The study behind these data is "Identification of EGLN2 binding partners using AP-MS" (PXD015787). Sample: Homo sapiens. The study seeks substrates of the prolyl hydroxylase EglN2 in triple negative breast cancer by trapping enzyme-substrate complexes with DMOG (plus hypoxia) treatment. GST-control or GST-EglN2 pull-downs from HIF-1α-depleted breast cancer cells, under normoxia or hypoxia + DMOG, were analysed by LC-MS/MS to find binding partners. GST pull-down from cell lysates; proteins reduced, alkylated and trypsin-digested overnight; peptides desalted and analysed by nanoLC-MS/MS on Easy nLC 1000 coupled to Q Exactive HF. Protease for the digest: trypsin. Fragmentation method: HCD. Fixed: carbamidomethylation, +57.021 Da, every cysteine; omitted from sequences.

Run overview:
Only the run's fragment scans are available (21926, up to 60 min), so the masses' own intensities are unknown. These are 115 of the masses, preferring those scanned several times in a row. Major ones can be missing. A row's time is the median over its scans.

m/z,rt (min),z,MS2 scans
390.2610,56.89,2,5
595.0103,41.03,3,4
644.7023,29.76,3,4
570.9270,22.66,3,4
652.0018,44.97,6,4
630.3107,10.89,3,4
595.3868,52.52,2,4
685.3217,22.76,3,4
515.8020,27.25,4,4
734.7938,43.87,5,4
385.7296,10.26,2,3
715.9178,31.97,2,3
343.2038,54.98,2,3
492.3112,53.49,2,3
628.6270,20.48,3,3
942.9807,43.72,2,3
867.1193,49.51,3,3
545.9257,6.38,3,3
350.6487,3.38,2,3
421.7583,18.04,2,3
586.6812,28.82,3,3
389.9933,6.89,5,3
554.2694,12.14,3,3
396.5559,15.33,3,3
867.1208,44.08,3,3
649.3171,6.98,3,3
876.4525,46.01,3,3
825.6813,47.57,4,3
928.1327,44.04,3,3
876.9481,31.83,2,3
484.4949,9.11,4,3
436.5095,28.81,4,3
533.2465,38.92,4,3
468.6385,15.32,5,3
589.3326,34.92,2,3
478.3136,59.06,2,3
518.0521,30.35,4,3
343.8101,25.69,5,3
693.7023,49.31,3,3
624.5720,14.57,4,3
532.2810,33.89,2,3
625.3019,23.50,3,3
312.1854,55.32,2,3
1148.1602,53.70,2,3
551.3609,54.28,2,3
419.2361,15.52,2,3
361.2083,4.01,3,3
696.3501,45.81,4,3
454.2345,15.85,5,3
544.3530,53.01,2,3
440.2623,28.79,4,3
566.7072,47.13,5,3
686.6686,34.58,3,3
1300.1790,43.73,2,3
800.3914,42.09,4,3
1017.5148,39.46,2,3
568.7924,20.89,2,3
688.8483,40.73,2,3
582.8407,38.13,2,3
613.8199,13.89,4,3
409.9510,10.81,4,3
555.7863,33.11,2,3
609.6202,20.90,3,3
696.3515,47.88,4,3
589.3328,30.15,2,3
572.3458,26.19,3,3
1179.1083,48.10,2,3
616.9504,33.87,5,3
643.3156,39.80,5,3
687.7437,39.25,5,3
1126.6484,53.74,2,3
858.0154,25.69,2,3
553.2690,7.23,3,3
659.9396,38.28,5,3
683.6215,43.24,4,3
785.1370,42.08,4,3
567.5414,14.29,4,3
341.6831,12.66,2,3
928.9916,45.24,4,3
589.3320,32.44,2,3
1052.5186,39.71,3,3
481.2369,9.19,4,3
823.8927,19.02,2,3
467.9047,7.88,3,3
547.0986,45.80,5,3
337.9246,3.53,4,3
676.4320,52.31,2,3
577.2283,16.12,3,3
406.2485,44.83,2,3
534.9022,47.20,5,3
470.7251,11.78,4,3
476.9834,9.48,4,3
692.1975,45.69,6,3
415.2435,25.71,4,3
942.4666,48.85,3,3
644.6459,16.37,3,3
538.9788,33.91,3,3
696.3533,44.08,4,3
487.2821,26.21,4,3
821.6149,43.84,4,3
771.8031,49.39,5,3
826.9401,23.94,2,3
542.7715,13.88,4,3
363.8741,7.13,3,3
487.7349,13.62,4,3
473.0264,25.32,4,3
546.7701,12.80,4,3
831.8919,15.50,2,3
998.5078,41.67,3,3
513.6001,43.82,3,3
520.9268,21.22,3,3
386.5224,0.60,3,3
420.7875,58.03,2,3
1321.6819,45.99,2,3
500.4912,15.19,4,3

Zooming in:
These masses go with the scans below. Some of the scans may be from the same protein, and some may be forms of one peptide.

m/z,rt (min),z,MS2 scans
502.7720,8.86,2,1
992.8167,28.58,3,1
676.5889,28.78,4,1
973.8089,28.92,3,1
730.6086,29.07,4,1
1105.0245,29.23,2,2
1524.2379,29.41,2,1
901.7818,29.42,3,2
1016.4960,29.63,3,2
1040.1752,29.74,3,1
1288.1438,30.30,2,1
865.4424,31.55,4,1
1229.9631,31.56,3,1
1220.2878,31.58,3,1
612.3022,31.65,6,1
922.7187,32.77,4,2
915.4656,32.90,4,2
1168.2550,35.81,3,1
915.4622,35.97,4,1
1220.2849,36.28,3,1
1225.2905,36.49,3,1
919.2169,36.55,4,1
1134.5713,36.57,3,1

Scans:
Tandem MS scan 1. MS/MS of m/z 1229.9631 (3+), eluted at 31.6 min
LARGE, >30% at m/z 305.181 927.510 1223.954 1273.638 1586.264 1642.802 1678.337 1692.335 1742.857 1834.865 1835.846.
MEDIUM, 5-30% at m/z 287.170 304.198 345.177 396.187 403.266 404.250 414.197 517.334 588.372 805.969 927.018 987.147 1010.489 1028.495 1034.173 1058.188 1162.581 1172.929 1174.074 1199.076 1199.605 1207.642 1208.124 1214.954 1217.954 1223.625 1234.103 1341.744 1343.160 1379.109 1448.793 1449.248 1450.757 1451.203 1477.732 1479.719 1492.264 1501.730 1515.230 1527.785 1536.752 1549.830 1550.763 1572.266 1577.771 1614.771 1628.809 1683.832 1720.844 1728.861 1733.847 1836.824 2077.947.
Proposed peptide: none found

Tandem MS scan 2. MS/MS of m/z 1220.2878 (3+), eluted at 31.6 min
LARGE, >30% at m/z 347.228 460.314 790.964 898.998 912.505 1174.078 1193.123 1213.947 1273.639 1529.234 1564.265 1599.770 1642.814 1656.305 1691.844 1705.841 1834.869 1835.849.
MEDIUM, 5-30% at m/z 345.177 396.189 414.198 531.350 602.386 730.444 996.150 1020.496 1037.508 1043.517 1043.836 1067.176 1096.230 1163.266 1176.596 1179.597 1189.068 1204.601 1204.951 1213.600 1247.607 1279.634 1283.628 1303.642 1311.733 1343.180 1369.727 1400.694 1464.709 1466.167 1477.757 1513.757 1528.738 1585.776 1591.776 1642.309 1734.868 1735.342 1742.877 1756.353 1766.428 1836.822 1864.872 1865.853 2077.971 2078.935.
Proposed peptide: no peptide assigned

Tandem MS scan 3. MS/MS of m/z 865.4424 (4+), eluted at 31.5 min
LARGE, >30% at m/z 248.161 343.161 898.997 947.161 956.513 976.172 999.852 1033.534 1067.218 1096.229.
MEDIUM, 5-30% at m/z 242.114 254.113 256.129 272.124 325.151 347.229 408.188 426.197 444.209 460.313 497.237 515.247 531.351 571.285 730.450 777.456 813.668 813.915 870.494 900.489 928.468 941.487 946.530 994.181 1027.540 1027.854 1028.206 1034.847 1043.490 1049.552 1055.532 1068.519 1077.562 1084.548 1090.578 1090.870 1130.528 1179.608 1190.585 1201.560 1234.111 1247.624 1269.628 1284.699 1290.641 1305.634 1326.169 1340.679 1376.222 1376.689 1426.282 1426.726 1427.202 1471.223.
Proposed peptide: ATSTTASPLRDGFGGQDGGELRPLQSEGAAALVTK
Estimated probability: 99%
Competing matches: none close
Fragment ions:
242.114: b3-H2O+
248.161: y2+
256.129: int. ASP
343.161: b4-H2O+
347.229: y3+
444.209: b5-H2O+
460.313: y4+
515.247: b6-H2O+
531.351: y5+
730.450: y8+
777.456: y15++
870.494: y17++
898.997: y18++
947.161: y28+++
956.513: y19++
976.172: y29+++
999.852: y30+++
1033.534: y31+++
1067.218: y32+++
1077.562: y22++
1096.229: y33+++
1179.608: y24++
1305.634: b13+

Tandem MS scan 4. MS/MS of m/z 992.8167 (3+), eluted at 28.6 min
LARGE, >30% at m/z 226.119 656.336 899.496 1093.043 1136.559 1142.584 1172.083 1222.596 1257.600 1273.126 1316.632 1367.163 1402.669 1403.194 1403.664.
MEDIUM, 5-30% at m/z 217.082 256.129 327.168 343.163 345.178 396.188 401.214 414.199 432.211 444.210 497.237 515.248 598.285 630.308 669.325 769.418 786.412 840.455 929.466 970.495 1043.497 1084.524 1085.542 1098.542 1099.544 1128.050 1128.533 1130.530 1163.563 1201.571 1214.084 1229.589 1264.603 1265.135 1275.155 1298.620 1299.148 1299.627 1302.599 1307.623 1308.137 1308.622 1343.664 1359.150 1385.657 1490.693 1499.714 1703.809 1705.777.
Proposed peptide: ATATSTTASPLRDGFGGQDGGELRPLQSEG
Estimated probability: 99%
Competing matches: none close
Fragment ions:
217.082: int. SE
226.119: b3-H2O+
256.129: int. ASP
327.168: b4-H2O+
345.178: b4+
414.199: b5-H2O+
432.211: b5+
515.248: b6-H2O+
630.308: y6+
786.412: y7+
899.496: y8+
1084.524: y21-NH3++
1085.542: y10+
1093.043: y21++
1128.050: y22-NH3++
1136.559: y22++
1142.584: y11+
1163.563: y23-NH3++
1172.083: y23++
1214.084: b25-NH3++
1222.596: b25++
1257.600: y12+
1264.603: y25-NH3++
1273.126: y25++
1307.623: y26-H2O++
1308.137: y26-NH3++
1316.632: y26++
1367.163: y27++
1385.657: y13+
1402.669: y28++
1499.714: y15+
1703.809: y17+

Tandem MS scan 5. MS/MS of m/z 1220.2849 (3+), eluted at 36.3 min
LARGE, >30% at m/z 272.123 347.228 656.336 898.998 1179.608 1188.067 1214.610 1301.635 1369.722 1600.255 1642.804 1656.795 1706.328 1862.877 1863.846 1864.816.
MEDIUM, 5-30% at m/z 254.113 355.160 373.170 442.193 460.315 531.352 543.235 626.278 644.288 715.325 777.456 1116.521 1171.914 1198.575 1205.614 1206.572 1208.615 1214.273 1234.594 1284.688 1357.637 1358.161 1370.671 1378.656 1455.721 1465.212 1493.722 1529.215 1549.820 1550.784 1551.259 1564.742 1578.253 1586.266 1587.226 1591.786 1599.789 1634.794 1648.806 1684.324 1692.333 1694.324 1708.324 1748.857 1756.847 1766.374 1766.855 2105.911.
Proposed peptide: no confident match

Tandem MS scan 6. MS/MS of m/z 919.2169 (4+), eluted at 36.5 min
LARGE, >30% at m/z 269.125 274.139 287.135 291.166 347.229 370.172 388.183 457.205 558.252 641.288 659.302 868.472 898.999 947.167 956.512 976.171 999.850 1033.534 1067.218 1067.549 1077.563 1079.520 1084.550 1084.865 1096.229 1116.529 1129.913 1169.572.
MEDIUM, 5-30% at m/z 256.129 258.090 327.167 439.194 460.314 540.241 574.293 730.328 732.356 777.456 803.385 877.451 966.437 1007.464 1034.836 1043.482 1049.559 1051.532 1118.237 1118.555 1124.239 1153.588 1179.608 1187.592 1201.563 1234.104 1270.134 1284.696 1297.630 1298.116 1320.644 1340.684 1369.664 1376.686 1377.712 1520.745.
Proposed peptide: [+43.0058]-ATATSTTASPLRDGFGGQDGGELRPLQSEGAAALVTK
Estimated probability: 40%
Competing matches: none close
Fragment ions:
256.129: int. ASP
269.125: b3-H2O+
274.139: int. TAT
287.135: b3+
347.229: y3+
370.172: b4-H2O+
388.183: b4+
457.205: b5-H2O+
460.314: y4+
558.252: b6-H2O+
659.302: b7-H2O+
777.456: y15++
898.999: y18++
947.167: y28+++
956.512: y19++
976.171: y29+++
999.850: y30+++
1033.534: y31+++
1067.218: y32+++
1067.549: y32+++ M+1
1077.563: y22++
1096.229: y33+++
1129.913: y34+++
1153.588: y35+++
1179.608: y24++
1520.745: b15+

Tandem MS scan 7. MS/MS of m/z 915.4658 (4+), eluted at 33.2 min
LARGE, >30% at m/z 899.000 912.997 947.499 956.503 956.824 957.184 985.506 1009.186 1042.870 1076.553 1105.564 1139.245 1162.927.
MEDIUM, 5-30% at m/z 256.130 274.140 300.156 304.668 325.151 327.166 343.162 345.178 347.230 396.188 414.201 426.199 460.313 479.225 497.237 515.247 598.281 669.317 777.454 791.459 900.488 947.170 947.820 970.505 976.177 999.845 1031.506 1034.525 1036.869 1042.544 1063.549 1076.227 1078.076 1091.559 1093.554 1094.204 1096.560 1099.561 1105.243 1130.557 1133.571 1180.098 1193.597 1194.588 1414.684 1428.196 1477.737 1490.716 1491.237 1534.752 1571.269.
Proposed peptide: ATATSTTASPLRDGFGGQDGGELRPLQS[+27.9949]EGAAALVTK
Estimated probability: 35%
Competing matches: none close
Fragment ions:
256.130: int. ASP
274.140: int. TAT
300.156: int. GEL
327.166: b4-H2O+
345.178: b4+
347.230: y3+
414.201: b5-H2O+
460.313: y4+
515.247: b6-H2O+
791.459: y15++
912.997: y18++
956.503: y28+++
970.505: y19++
985.506: y29+++
1009.186: y30+++
1042.870: y31+++
1076.553: y32+++
1091.559: y22++
1105.564: y33+++
1139.245: y34+++
1162.927: y35+++
1193.597: y24++
1477.737: b15+
1534.752: b16+

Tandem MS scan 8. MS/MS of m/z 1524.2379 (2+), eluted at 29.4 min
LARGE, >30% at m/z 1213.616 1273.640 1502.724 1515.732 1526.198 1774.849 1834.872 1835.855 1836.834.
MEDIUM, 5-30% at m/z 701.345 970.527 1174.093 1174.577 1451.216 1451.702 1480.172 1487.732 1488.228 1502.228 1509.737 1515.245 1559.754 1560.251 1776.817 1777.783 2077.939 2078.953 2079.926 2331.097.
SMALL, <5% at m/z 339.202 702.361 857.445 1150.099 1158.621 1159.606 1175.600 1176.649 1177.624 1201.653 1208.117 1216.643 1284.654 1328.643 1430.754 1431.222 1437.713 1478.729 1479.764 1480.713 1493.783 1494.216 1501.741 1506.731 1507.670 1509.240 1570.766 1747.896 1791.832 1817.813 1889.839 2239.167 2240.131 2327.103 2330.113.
Relative to scan 4, the neutral mass is about 71.03 Da heavier. Moved by the same mass: scan 4's y6+ to 701.345 (y7+ here), y7+ to 857.445 (y8+ here), y8+ to 970.527 (y9+ here), y11+ to 1213.616 (y12+ here), y12+ to 1328.643 (y13+ here).
Proposed peptide: ATATSTTASPLRDGFGGQDGGELRPLQSEGA
Estimated probability: 90%
Competing matches: none close
Fragment ions:
339.202: int. PLQ
701.345: y7+
857.445: y8+
970.527: y9+
1158.621: b12+
1213.616: y12+
1273.640: b13+
1328.643: y13+
1451.216: b29++
1515.245: prec-H2O++
1515.732: prec-NH3++
1570.766: y16+
1774.849: y18+
1817.813: b19-NH3+
1834.872: b19+
1889.839: y19+
2077.939: b22+
2078.953: b22+ M+1
2330.113: b24-NH3+
2331.097: b24-NH3+ M+1

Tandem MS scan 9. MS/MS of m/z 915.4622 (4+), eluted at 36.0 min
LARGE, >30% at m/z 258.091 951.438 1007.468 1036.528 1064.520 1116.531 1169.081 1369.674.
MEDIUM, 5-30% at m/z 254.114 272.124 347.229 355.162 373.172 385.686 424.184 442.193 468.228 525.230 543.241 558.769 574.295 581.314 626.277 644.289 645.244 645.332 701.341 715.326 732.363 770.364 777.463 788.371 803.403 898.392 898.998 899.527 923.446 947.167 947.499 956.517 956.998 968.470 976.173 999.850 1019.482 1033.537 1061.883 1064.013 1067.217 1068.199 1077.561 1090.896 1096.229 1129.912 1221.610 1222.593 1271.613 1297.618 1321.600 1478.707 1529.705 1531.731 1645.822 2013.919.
Proposed peptide: [+27.9949]-ATATSTTASPLRDGFGGQDGGELRPLQSEGAAALVTK
Estimated probability: 40%
Competing matches: none close
Fragment ions:
254.114: b3-H2O+
272.124: b3+
347.229: y3+
355.162: b4-H2O+
373.172: b4+
442.193: b5-H2O+
543.241: b6-H2O+
644.289: b7-H2O+
715.326: b8-H2O+
898.998: y18++
947.167: y28+++
947.499: y19-H2O++
951.438: b20-H2O++
956.517: y19++
976.173: y29+++
999.850: y30+++
1033.537: y31+++
1067.217: y32+++
1077.561: y22++
1096.229: y33+++
1129.912: y34+++

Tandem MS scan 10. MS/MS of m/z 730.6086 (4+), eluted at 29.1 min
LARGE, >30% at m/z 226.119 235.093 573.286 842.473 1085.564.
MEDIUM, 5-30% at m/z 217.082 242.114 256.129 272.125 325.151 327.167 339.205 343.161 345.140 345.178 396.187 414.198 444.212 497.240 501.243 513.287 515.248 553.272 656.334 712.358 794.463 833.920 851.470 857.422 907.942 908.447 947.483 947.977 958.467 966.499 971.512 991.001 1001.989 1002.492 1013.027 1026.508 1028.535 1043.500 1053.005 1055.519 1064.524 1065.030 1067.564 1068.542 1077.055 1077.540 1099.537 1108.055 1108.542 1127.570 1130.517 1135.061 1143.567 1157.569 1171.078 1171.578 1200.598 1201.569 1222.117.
Relative to scan 4, the neutral mass is about 57.02 Da lighter. Shared peaks include that scan's b4+. Moved by the same mass: that scan's y6+ to 573.286 (y5+ here), y8+ to 842.473 (y7+ here), y10+ to 1028.535 (y9+ here), y11+ to 1085.564 (y10+ here), y12+ to 1200.598 (y11+ here).
Proposed peptide: ATATSTTASPLRDGFGGQDGGELRPLQSE
Estimated probability: 90%
Competing matches: none close
Fragment ions:
217.082: y2-H2O+
226.119: b3-H2O+
235.093: y2+
256.129: int. ASP
327.167: b4-H2O+
339.205: int. PLQ
345.140: y3-H2O+
345.178: b4+
414.198: b5-H2O+
515.248: b6-H2O+
573.286: y5+
712.358: y6-NH3+
842.473: y7+
971.512: y8+
1002.492: b11+
1028.535: y9+
1055.519: y20-H2O++
1064.524: y20++
1065.030: y20++ M+1
1067.564: y10-H2O+
1068.542: y10-NH3+
1085.564: y10+
1099.537: y21-NH3++
1108.055: y21++
1135.061: y22-NH3++
1143.567: y22++
1200.598: y11+

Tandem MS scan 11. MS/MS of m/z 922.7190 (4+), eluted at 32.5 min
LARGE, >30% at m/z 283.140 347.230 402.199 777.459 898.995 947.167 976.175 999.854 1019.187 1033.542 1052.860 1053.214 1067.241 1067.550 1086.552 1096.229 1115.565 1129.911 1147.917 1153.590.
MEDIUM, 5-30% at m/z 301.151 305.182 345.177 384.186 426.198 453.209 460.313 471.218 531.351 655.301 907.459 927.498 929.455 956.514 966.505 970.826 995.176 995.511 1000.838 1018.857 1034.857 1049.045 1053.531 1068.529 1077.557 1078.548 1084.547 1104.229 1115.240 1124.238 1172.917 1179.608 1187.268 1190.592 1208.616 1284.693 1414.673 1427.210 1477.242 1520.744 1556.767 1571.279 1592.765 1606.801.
Proposed peptide: not identified

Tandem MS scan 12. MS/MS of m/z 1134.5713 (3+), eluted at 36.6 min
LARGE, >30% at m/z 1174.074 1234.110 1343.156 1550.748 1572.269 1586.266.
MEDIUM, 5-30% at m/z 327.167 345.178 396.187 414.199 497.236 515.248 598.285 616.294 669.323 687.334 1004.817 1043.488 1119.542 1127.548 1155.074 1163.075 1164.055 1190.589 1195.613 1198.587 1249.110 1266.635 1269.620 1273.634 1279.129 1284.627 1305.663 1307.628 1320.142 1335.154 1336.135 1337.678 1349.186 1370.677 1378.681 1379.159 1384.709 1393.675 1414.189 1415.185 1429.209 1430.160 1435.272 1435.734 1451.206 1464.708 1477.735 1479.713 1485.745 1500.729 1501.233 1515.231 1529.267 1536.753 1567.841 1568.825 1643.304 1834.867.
Relative to scan 8, this peptide measures about 354.23 Da heavier. The peaks in common include scan 8's b13+, b19+ and b29++. Shifted by that mass: scan 8's y12+ to 1567.841 (y16+ here).
Proposed peptide: ATATSTTASPLRDGFGGQDGGELRPLQSEGAAALV
Estimated probability: 90%
Competing matches: none close
Fragment ions:
327.167: b4-H2O+
345.178: b4+
414.199: b5-H2O+
515.248: b6-H2O+
616.294: b7-H2O+
687.334: b8-H2O+
1174.074: b24++
1273.634: b13+
1279.129: b26++
1305.663: y26++
1343.156: b27++
1349.186: y27++
1384.709: y28++
1451.206: b29++
1477.735: b15+
1479.713: b30++
1485.745: y30++
1515.231: b31++
1529.267: y31++
1550.748: b32++
1567.841: y16+
1586.266: b33++
1834.867: b19+

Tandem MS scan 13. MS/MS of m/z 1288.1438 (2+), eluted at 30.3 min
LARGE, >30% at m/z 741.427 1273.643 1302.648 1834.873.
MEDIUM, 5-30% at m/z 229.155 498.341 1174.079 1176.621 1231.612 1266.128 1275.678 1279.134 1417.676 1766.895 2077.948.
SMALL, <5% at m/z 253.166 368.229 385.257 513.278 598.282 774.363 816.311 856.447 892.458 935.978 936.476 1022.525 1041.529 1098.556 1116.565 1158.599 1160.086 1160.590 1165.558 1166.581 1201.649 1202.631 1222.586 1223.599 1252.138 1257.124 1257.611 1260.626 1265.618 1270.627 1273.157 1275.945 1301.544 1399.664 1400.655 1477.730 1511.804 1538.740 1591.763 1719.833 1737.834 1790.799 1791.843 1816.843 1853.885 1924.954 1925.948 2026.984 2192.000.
Relative to scan 10, the neutral mass is about 344.13 Da lighter. Shifted by that mass, divided by the ion's charge: scan 10's y5+ to 229.155 (y2+ here), y7+ to 498.341 (y4+ here), y10+ to 741.427 (y7+ here), y11+ to 856.447 (y8+ here), y20++ to 892.458 (y17++ here).
Proposed peptide: ATATSTTASPLRDGFGGQDGGELRPL
Estimated probability: 99%
Competing matches: none close
Fragment ions:
229.155: y2+
368.229: y3-NH3+
385.257: y3+
498.341: y4+
741.427: y7+
774.363: b9-H2O+
856.447: y8+
892.458: y17++
935.978: y18++
936.476: y18++ M+1
1041.529: y10+
1098.556: y11+
1165.558: b24-NH3++
1166.581: y23++
1174.079: b24++
1222.586: b25++
1273.643: b13+
1279.134: prec-H2O++
1302.648: y13+
1399.664: y14-H2O+
1400.655: y14-NH3+
1417.676: y14+
1477.730: b15+
1591.763: b17+
1719.833: b18+
1766.895: y17-NH3+
1816.843: b19-H2O+
1834.873: b19+
1924.954: y19-NH3+
1925.948: y19-NH3+ M+1
2077.948: b22+

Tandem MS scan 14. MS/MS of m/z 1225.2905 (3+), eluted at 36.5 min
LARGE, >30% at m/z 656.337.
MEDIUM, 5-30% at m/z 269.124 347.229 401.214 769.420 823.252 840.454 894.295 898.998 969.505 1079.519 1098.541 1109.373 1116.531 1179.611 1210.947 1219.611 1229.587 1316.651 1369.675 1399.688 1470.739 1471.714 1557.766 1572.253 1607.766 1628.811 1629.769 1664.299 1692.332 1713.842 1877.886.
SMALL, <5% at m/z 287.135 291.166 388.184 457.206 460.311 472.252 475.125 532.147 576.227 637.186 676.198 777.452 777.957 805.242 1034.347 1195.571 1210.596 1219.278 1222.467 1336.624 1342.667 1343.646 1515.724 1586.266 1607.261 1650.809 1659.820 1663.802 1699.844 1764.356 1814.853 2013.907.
Proposed peptide: unidentified

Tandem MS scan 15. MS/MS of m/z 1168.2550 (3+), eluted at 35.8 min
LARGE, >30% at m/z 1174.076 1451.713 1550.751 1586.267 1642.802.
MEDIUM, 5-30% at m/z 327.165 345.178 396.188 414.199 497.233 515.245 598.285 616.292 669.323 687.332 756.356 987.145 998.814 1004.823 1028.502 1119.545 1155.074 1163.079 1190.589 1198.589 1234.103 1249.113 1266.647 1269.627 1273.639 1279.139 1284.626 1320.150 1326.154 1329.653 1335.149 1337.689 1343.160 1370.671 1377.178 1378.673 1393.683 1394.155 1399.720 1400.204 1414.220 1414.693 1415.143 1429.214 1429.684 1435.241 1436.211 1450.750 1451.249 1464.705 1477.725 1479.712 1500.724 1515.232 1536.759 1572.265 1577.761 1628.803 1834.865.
Against scan 12, the neutral mass is about 101.05 Da heavier. Shared peaks include scan 12's b19+, b24++, b26++, b27++, b30++, b31++, b32++ and b33++. Moved by the same mass, divided by the ion's charge: scan 12's y27++ to 1399.720 (y28++ here), y28++ to 1435.241 (y29++ here).
Proposed peptide: ATATSTTASPLRDGFGGQDGGELRPLQSEGAAALVT
Estimated probability: 90%
Competing matches: none close
Fragment ions:
327.165: b4-H2O+
345.178: b4+
414.199: b5-H2O+
515.245: b6-H2O+
616.292: b7-H2O+
687.332: b8-H2O+
1174.076: b24++
1273.639: b13+
1279.139: b26++
1343.160: b27++
1399.720: y28++
1435.241: y29++
1477.725: b15+
1479.712: b30++
1515.232: b31++
1550.751: b32++
1577.761: b33-NH3++
1586.267: b33++
1642.802: b34++
1834.865: b19+

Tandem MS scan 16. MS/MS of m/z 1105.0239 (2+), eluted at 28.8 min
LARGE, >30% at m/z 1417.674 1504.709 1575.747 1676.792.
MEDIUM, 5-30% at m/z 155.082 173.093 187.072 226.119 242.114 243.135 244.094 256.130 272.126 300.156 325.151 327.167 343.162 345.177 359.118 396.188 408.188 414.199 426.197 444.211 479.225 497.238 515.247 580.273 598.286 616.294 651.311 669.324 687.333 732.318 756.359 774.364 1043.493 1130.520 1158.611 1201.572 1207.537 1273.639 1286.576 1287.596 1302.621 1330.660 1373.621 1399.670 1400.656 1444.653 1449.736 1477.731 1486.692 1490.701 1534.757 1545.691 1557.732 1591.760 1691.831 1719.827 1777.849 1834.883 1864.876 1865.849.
Against scan 13, this peptide measures about 366.24 Da lighter. Recurring here: scan 13's b13+, b15+, b17+, b18+ and b19+. Moved by the same mass: that scan's y11+ to 732.318 (y8+ here).
Proposed peptide: ATATSTTASPLRDGFGGQDGGEL
Estimated probability: 99%
Competing matches: none close
Fragment ions:
155.082: b2-H2O+
173.093: b2+
187.072: int. GE
226.119: b3-H2O+
243.135: y2-H2O+
244.094: int. QD
256.130: int. ASP
300.156: y3-H2O+
327.167: b4-H2O+
345.177: b4+
359.118: int. DGGE
414.199: b5-H2O+
515.247: b6-H2O+
616.294: b7-H2O+
687.333: b8-H2O+
732.318: y8+
774.364: b9-H2O+
1158.611: b12+
1207.537: y12+
1273.639: b13+
1302.621: y13-H2O+
1330.660: b14+
1399.670: y14-H2O+
1400.656: y14-NH3+
1417.674: y14+
1449.736: a15+
1477.731: b15+
1486.692: y15-H2O+
1504.709: y15+
1534.757: b16+
1557.732: y16-H2O+
1575.747: y16+
1591.760: b17+
1676.792: y17+
1691.831: a18+
1719.827: b18+
1777.849: y18+
1834.883: b19+
1864.876: y19+

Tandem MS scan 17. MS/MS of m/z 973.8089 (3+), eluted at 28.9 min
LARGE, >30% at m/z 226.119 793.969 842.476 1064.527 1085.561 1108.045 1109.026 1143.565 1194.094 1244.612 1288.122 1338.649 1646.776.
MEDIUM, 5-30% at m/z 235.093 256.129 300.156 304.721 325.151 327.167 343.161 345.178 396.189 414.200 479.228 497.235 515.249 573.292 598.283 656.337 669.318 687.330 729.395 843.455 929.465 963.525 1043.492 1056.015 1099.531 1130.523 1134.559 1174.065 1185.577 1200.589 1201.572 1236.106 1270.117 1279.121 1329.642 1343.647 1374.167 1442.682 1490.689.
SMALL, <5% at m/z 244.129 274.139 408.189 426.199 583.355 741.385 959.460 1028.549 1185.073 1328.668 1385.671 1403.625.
Same neutral mass as scan 10, in a different charge state and at about the same time. Recurring here: that scan's y5+, y7+, y9+, y10+, y11+, y20++, y21++ and y22++.
Proposed peptide: ATATSTTASPLRDGFGGQDGGELRPLQSE
Estimated probability: 99%
Competing matches: none close
Fragment ions:
226.119: b3-H2O+
235.093: y2+
244.129: b3+
256.129: int. ASP
274.139: int. TAT
300.156: int. GEL
327.167: b4-H2O+
345.178: b4+
414.200: b5-H2O+
515.249: b6-H2O+
573.292: y5+
687.330: b8-H2O+
729.395: y6+
842.476: y7+
959.460: y18++
1028.549: y9+
1056.015: y20-NH3++
1064.527: y20++
1085.561: y10+
1099.531: y21-NH3++
1108.045: y21++
1134.559: y22-H2O++
1143.565: y22++
1174.065: b24++
1185.073: y23-H2O++
1185.577: y23-NH3++
1194.094: y23++
1200.589: y11+
1236.106: y24-NH3++
1244.612: y24++
1288.122: y25++
1329.642: y26-H2O++
1338.649: y26++
1374.167: y27++
1385.671: y13+
1442.682: y14+
1646.776: y16+

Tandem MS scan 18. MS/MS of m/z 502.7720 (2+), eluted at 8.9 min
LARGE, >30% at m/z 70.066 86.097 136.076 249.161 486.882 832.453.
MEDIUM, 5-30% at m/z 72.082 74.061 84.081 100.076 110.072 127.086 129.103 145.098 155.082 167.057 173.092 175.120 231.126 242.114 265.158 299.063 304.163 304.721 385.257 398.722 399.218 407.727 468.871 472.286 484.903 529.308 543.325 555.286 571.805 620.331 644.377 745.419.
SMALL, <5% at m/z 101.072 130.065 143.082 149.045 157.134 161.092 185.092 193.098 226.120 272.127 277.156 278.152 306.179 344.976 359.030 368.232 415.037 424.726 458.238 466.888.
Proposed peptide: ATSTTASPLR
Estimated probability: 99%
Competing matches: none close
Fragment ions:
70.066: immonium P
74.061: immonium T
86.097: immonium L/I
145.098: a2+
155.082: b2-H2O+
173.092: b2+
175.120: y1+
242.114: b3-H2O+
368.232: y3-NH3+
385.257: y3+
407.727: y8-H2O++
472.286: y4+
543.325: y5+
644.377: y6+
745.419: y7+
832.453: y8+

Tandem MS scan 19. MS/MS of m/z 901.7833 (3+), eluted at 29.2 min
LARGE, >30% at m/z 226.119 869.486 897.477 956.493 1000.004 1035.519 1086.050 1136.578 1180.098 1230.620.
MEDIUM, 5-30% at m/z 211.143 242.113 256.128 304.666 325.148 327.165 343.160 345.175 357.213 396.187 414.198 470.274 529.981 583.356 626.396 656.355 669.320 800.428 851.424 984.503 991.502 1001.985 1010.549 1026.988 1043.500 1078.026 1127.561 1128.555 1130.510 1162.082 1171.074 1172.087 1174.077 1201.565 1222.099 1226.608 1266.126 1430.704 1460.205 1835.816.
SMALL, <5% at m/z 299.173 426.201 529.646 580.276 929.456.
Compared with scan 13, the neutral mass is about 128.06 Da heavier. The peaks in common include scan 13's b24++. Shifted by that mass: scan 13's y2+ to 357.213 (y3+ here), y4+ to 626.396 (y5+ here), y7+ to 869.486 (y8+ here), y8+ to 984.503 (y9+ here), y11+ to 1226.608 (y12+ here).
Proposed peptide: ATATSTTASPLRDGFGGQDGGELRPLQ
Estimated probability: 99%
Competing matches: none close
Fragment ions:
211.143: int. PL
226.119: b3-H2O+
256.128: int. ASP
327.165: b4-H2O+
345.175: b4+
357.213: y3+
414.198: b5-H2O+
626.396: y5+
851.424: y16++
869.486: y8+
956.493: y18++
984.503: y9+
991.502: y19-NH3++
1000.004: y19++
1026.988: y20-NH3++
1035.519: y20++
1086.050: y21++
1127.561: y22-H2O++
1136.578: y22++
1171.074: y23-H2O++
1174.077: b24++
1180.098: y23++
1222.099: y24-NH3++
1226.608: y12+
1230.620: y24++
1266.126: y25++
1430.704: y14+

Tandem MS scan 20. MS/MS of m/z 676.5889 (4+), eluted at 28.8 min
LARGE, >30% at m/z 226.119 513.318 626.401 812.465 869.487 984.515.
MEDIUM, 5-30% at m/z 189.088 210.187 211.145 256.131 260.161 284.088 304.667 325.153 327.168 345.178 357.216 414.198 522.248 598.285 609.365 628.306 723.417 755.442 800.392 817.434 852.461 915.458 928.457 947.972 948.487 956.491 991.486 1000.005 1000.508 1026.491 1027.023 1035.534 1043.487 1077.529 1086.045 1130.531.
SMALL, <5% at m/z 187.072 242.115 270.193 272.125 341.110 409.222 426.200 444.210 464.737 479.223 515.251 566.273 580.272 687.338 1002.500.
Same neutral mass as scan 19, in a different charge state and at about the same time. The peaks in common include that scan's y3+, y5+, y8+, y9+, y18++, y19++, y20++ and y21++.
Proposed peptide: ATATSTTASPLRDGFGGQDGGELRPLQ
Estimated probability: 99%
Competing matches: none close
Fragment ions:
187.072: int. GE
189.088: int. TS
211.145: int. PL
226.119: b3-H2O+
256.131: int. ASP
260.161: y2+
270.193: int. LR
327.168: b4-H2O+
345.178: b4+
357.216: y3+
414.198: b5-H2O+
513.318: y4+
515.251: b6-H2O+
626.401: y5+
755.442: y6+
812.465: y7+
852.461: y8-NH3+
869.487: y8+
947.972: y18-NH3++
956.491: y18++
984.515: y9+
991.486: y19-NH3++
1000.005: y19++
1000.508: y19++ M+1
1035.534: y20++
1077.529: y21-NH3++
1086.045: y21++

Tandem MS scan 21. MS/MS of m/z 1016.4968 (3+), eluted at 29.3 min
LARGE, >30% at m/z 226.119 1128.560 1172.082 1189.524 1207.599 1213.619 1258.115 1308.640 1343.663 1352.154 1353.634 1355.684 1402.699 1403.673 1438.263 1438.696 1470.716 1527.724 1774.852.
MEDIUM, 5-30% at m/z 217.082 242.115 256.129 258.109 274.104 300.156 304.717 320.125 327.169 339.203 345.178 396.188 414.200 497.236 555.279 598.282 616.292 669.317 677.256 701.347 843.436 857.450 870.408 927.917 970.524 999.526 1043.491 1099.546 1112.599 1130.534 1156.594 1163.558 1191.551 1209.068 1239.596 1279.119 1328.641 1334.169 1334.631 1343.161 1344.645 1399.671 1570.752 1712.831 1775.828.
Same neutral mass as scan 8, at another charge and at about the same time. Recurring here: that scan's y7+, y8+, y9+, y12+, y13+, y16+ and y18+.
Proposed peptide: ATATSTTASPLRDGFGGQDGGELRPLQSEGA
Estimated probability: 99%
Competing matches: none close
Fragment ions:
217.082: int. SE
226.119: b3-H2O+
256.129: int. ASP
258.109: y3-H2O+
274.104: int. SEG
300.156: int. GEL
320.125: int. DGF
327.169: b4-H2O+
339.203: int. PLQ
345.178: b4+
414.200: b5-H2O+
555.279: int. PLQSE
616.292: b7-H2O+
701.347: y7+
857.450: y8+
970.524: y9+
1128.560: y22++
1156.594: y11+
1163.558: y23-NH3++
1172.082: y23++
1207.599: y24++
1213.619: y12+
1258.115: y25++
1279.119: b26++
1308.640: y26++
1328.641: y13+
1334.169: b27-H2O++
1334.631: b27-NH3++
1343.161: b27++
1343.663: y27-NH3++
1352.154: y27++
1402.699: y28++
1438.696: y14-H2O+
1470.716: b30-H2O++
1570.752: y16+
1774.852: y18+

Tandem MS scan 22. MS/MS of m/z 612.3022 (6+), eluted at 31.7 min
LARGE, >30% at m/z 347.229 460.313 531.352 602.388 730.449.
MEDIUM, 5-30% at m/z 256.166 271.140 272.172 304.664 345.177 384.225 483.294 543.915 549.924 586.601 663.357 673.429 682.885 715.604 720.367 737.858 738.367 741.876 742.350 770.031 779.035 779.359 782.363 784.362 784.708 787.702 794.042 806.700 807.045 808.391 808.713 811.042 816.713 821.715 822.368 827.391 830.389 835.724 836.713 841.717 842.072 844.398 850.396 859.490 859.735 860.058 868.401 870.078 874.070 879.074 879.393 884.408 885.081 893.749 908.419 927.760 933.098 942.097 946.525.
Proposed peptide: ATATSTTASPLRDGFGGQDGGELRPLQSEGAAALVTK + a calcium ion in place of two protons (+37.947 Da) (site open)
Estimated probability: 40%
Competing matches: none close
Fragment ions:
256.166: int. AAL
271.140: int. GAAA
345.177: b4+
347.229: y3+
460.313: y4+
531.352: y5+
602.388: y6+
673.429: y7+
730.449: y8+
859.490: y9+
879.393: b18++
946.525: y10+

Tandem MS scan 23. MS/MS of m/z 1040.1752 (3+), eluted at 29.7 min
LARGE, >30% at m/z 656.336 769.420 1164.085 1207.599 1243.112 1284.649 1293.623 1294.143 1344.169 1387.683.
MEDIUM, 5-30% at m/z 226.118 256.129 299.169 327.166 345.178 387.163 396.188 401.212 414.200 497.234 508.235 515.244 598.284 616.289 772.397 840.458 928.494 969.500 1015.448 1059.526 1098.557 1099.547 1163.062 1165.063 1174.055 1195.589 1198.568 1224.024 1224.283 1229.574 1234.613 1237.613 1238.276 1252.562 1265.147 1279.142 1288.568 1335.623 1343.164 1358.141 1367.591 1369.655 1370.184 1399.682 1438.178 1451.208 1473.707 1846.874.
Compared with scan 21, this peptide measures about 71.04 Da heavier. The peaks in common include that scan's b4+, b26++ and b27++. Moved by the same mass, divided by the ion's charge: that scan's y7+ to 772.397 (y8+ here), y8+ to 928.494 (y9+ here), y12+ to 1284.649 (y13+ here), y13+ to 1399.682 (y14+ here), y22++ to 1164.085 (y23++ here).
Proposed peptide: ATATSTTASPLRDGFGGQDGGELRPLQSEGAA
Estimated probability: 90%
Competing matches: none close
Fragment ions:
226.118: b3-H2O+
256.129: int. ASP
327.166: b4-H2O+
345.178: b4+
414.200: b5-H2O+
515.244: b6-H2O+
616.289: b7-H2O+
772.397: y8+
928.494: y9+
1164.085: y23++
1165.063: b24-H2O++
1174.055: b24++
1198.568: y24-H2O++
1207.599: y24++
1234.613: y25-NH3++
1243.112: y25++
1279.142: b26++
1284.649: y13+
1293.623: y26++
1335.623: y27-NH3++
1343.164: b27++
1344.169: y27++
1387.683: y28++
1399.682: y14+
1438.178: y29++
1451.208: b29++
1473.707: y30++

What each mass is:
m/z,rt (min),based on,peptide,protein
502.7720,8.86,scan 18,ATSTTASPLR,EGLN2
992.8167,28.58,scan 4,ATATSTTASPLRDGFGGQDGGELRPLQSEG,EGLN2
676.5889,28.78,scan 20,ATATSTTASPLRDGFGGQDGGELRPLQ,EGLN2
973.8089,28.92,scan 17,ATATSTTASPLRDGFGGQDGGELRPLQSE,EGLN2
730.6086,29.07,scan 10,ATATSTTASPLRDGFGGQDGGELRPLQSE,EGLN2
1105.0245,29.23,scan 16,ATATSTTASPLRDGFGGQDGGEL,EGLN2
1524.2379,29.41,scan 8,ATATSTTASPLRDGFGGQDGGELRPLQSEGA,EGLN2
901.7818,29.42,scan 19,ATATSTTASPLRDGFGGQDGGELRPLQ,EGLN2
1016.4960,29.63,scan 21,ATATSTTASPLRDGFGGQDGGELRPLQSEGA,EGLN2
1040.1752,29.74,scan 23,ATATSTTASPLRDGFGGQDGGELRPLQSEGAA,EGLN2
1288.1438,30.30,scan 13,ATATSTTASPLRDGFGGQDGGELRPL,EGLN2
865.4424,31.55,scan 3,ATSTTASPLRDGFGGQDGGELRPLQSEGAAALVTK,EGLN2
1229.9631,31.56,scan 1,no label,-
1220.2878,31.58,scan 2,no label,-
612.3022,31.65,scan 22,"ATATSTTASPLRDGFGGQDGGELRPLQSEGAAALVTK, carrying a calcium ion in place of two protons (+37.947 Da) at an undetermined site (only a guess)","EGLN2, if the peptide is right"
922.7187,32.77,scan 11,no label,-
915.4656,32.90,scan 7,ATATSTTASPLRDGFGGQDGGELRPLQS[+27.9949]EGAAALVTK (only a guess),"EGLN2, if the peptide is right"
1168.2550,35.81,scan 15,ATATSTTASPLRDGFGGQDGGELRPLQSEGAAALVT,EGLN2
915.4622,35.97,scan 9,[+27.9949]-ATATSTTASPLRDGFGGQDGGELRPLQSEGAAALVTK (only a guess),"EGLN2, if the peptide is right"
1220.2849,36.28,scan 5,no label,-
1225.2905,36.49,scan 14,no label,-
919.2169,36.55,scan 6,[+43.0058]-ATATSTTASPLRDGFGGQDGGELRPLQSEGAAALVTK (only a guess),"EGLN2, if the peptide is right"
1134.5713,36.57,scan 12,ATATSTTASPLRDGFGGQDGGELRPLQSEGAAALV,EGLN2

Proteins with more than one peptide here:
- Scans 3, 4, 8, 10, 12, 13, 15, 16, 17, 18, 19, 20, 21 and 23: 11 peptides of Prolyl hydroxylase EGLN2 (EGLN2, Q96KS0). These scans cover residues 66-102 of its 407 residues. Scans 6, 7, 9 and 22 may belong here too.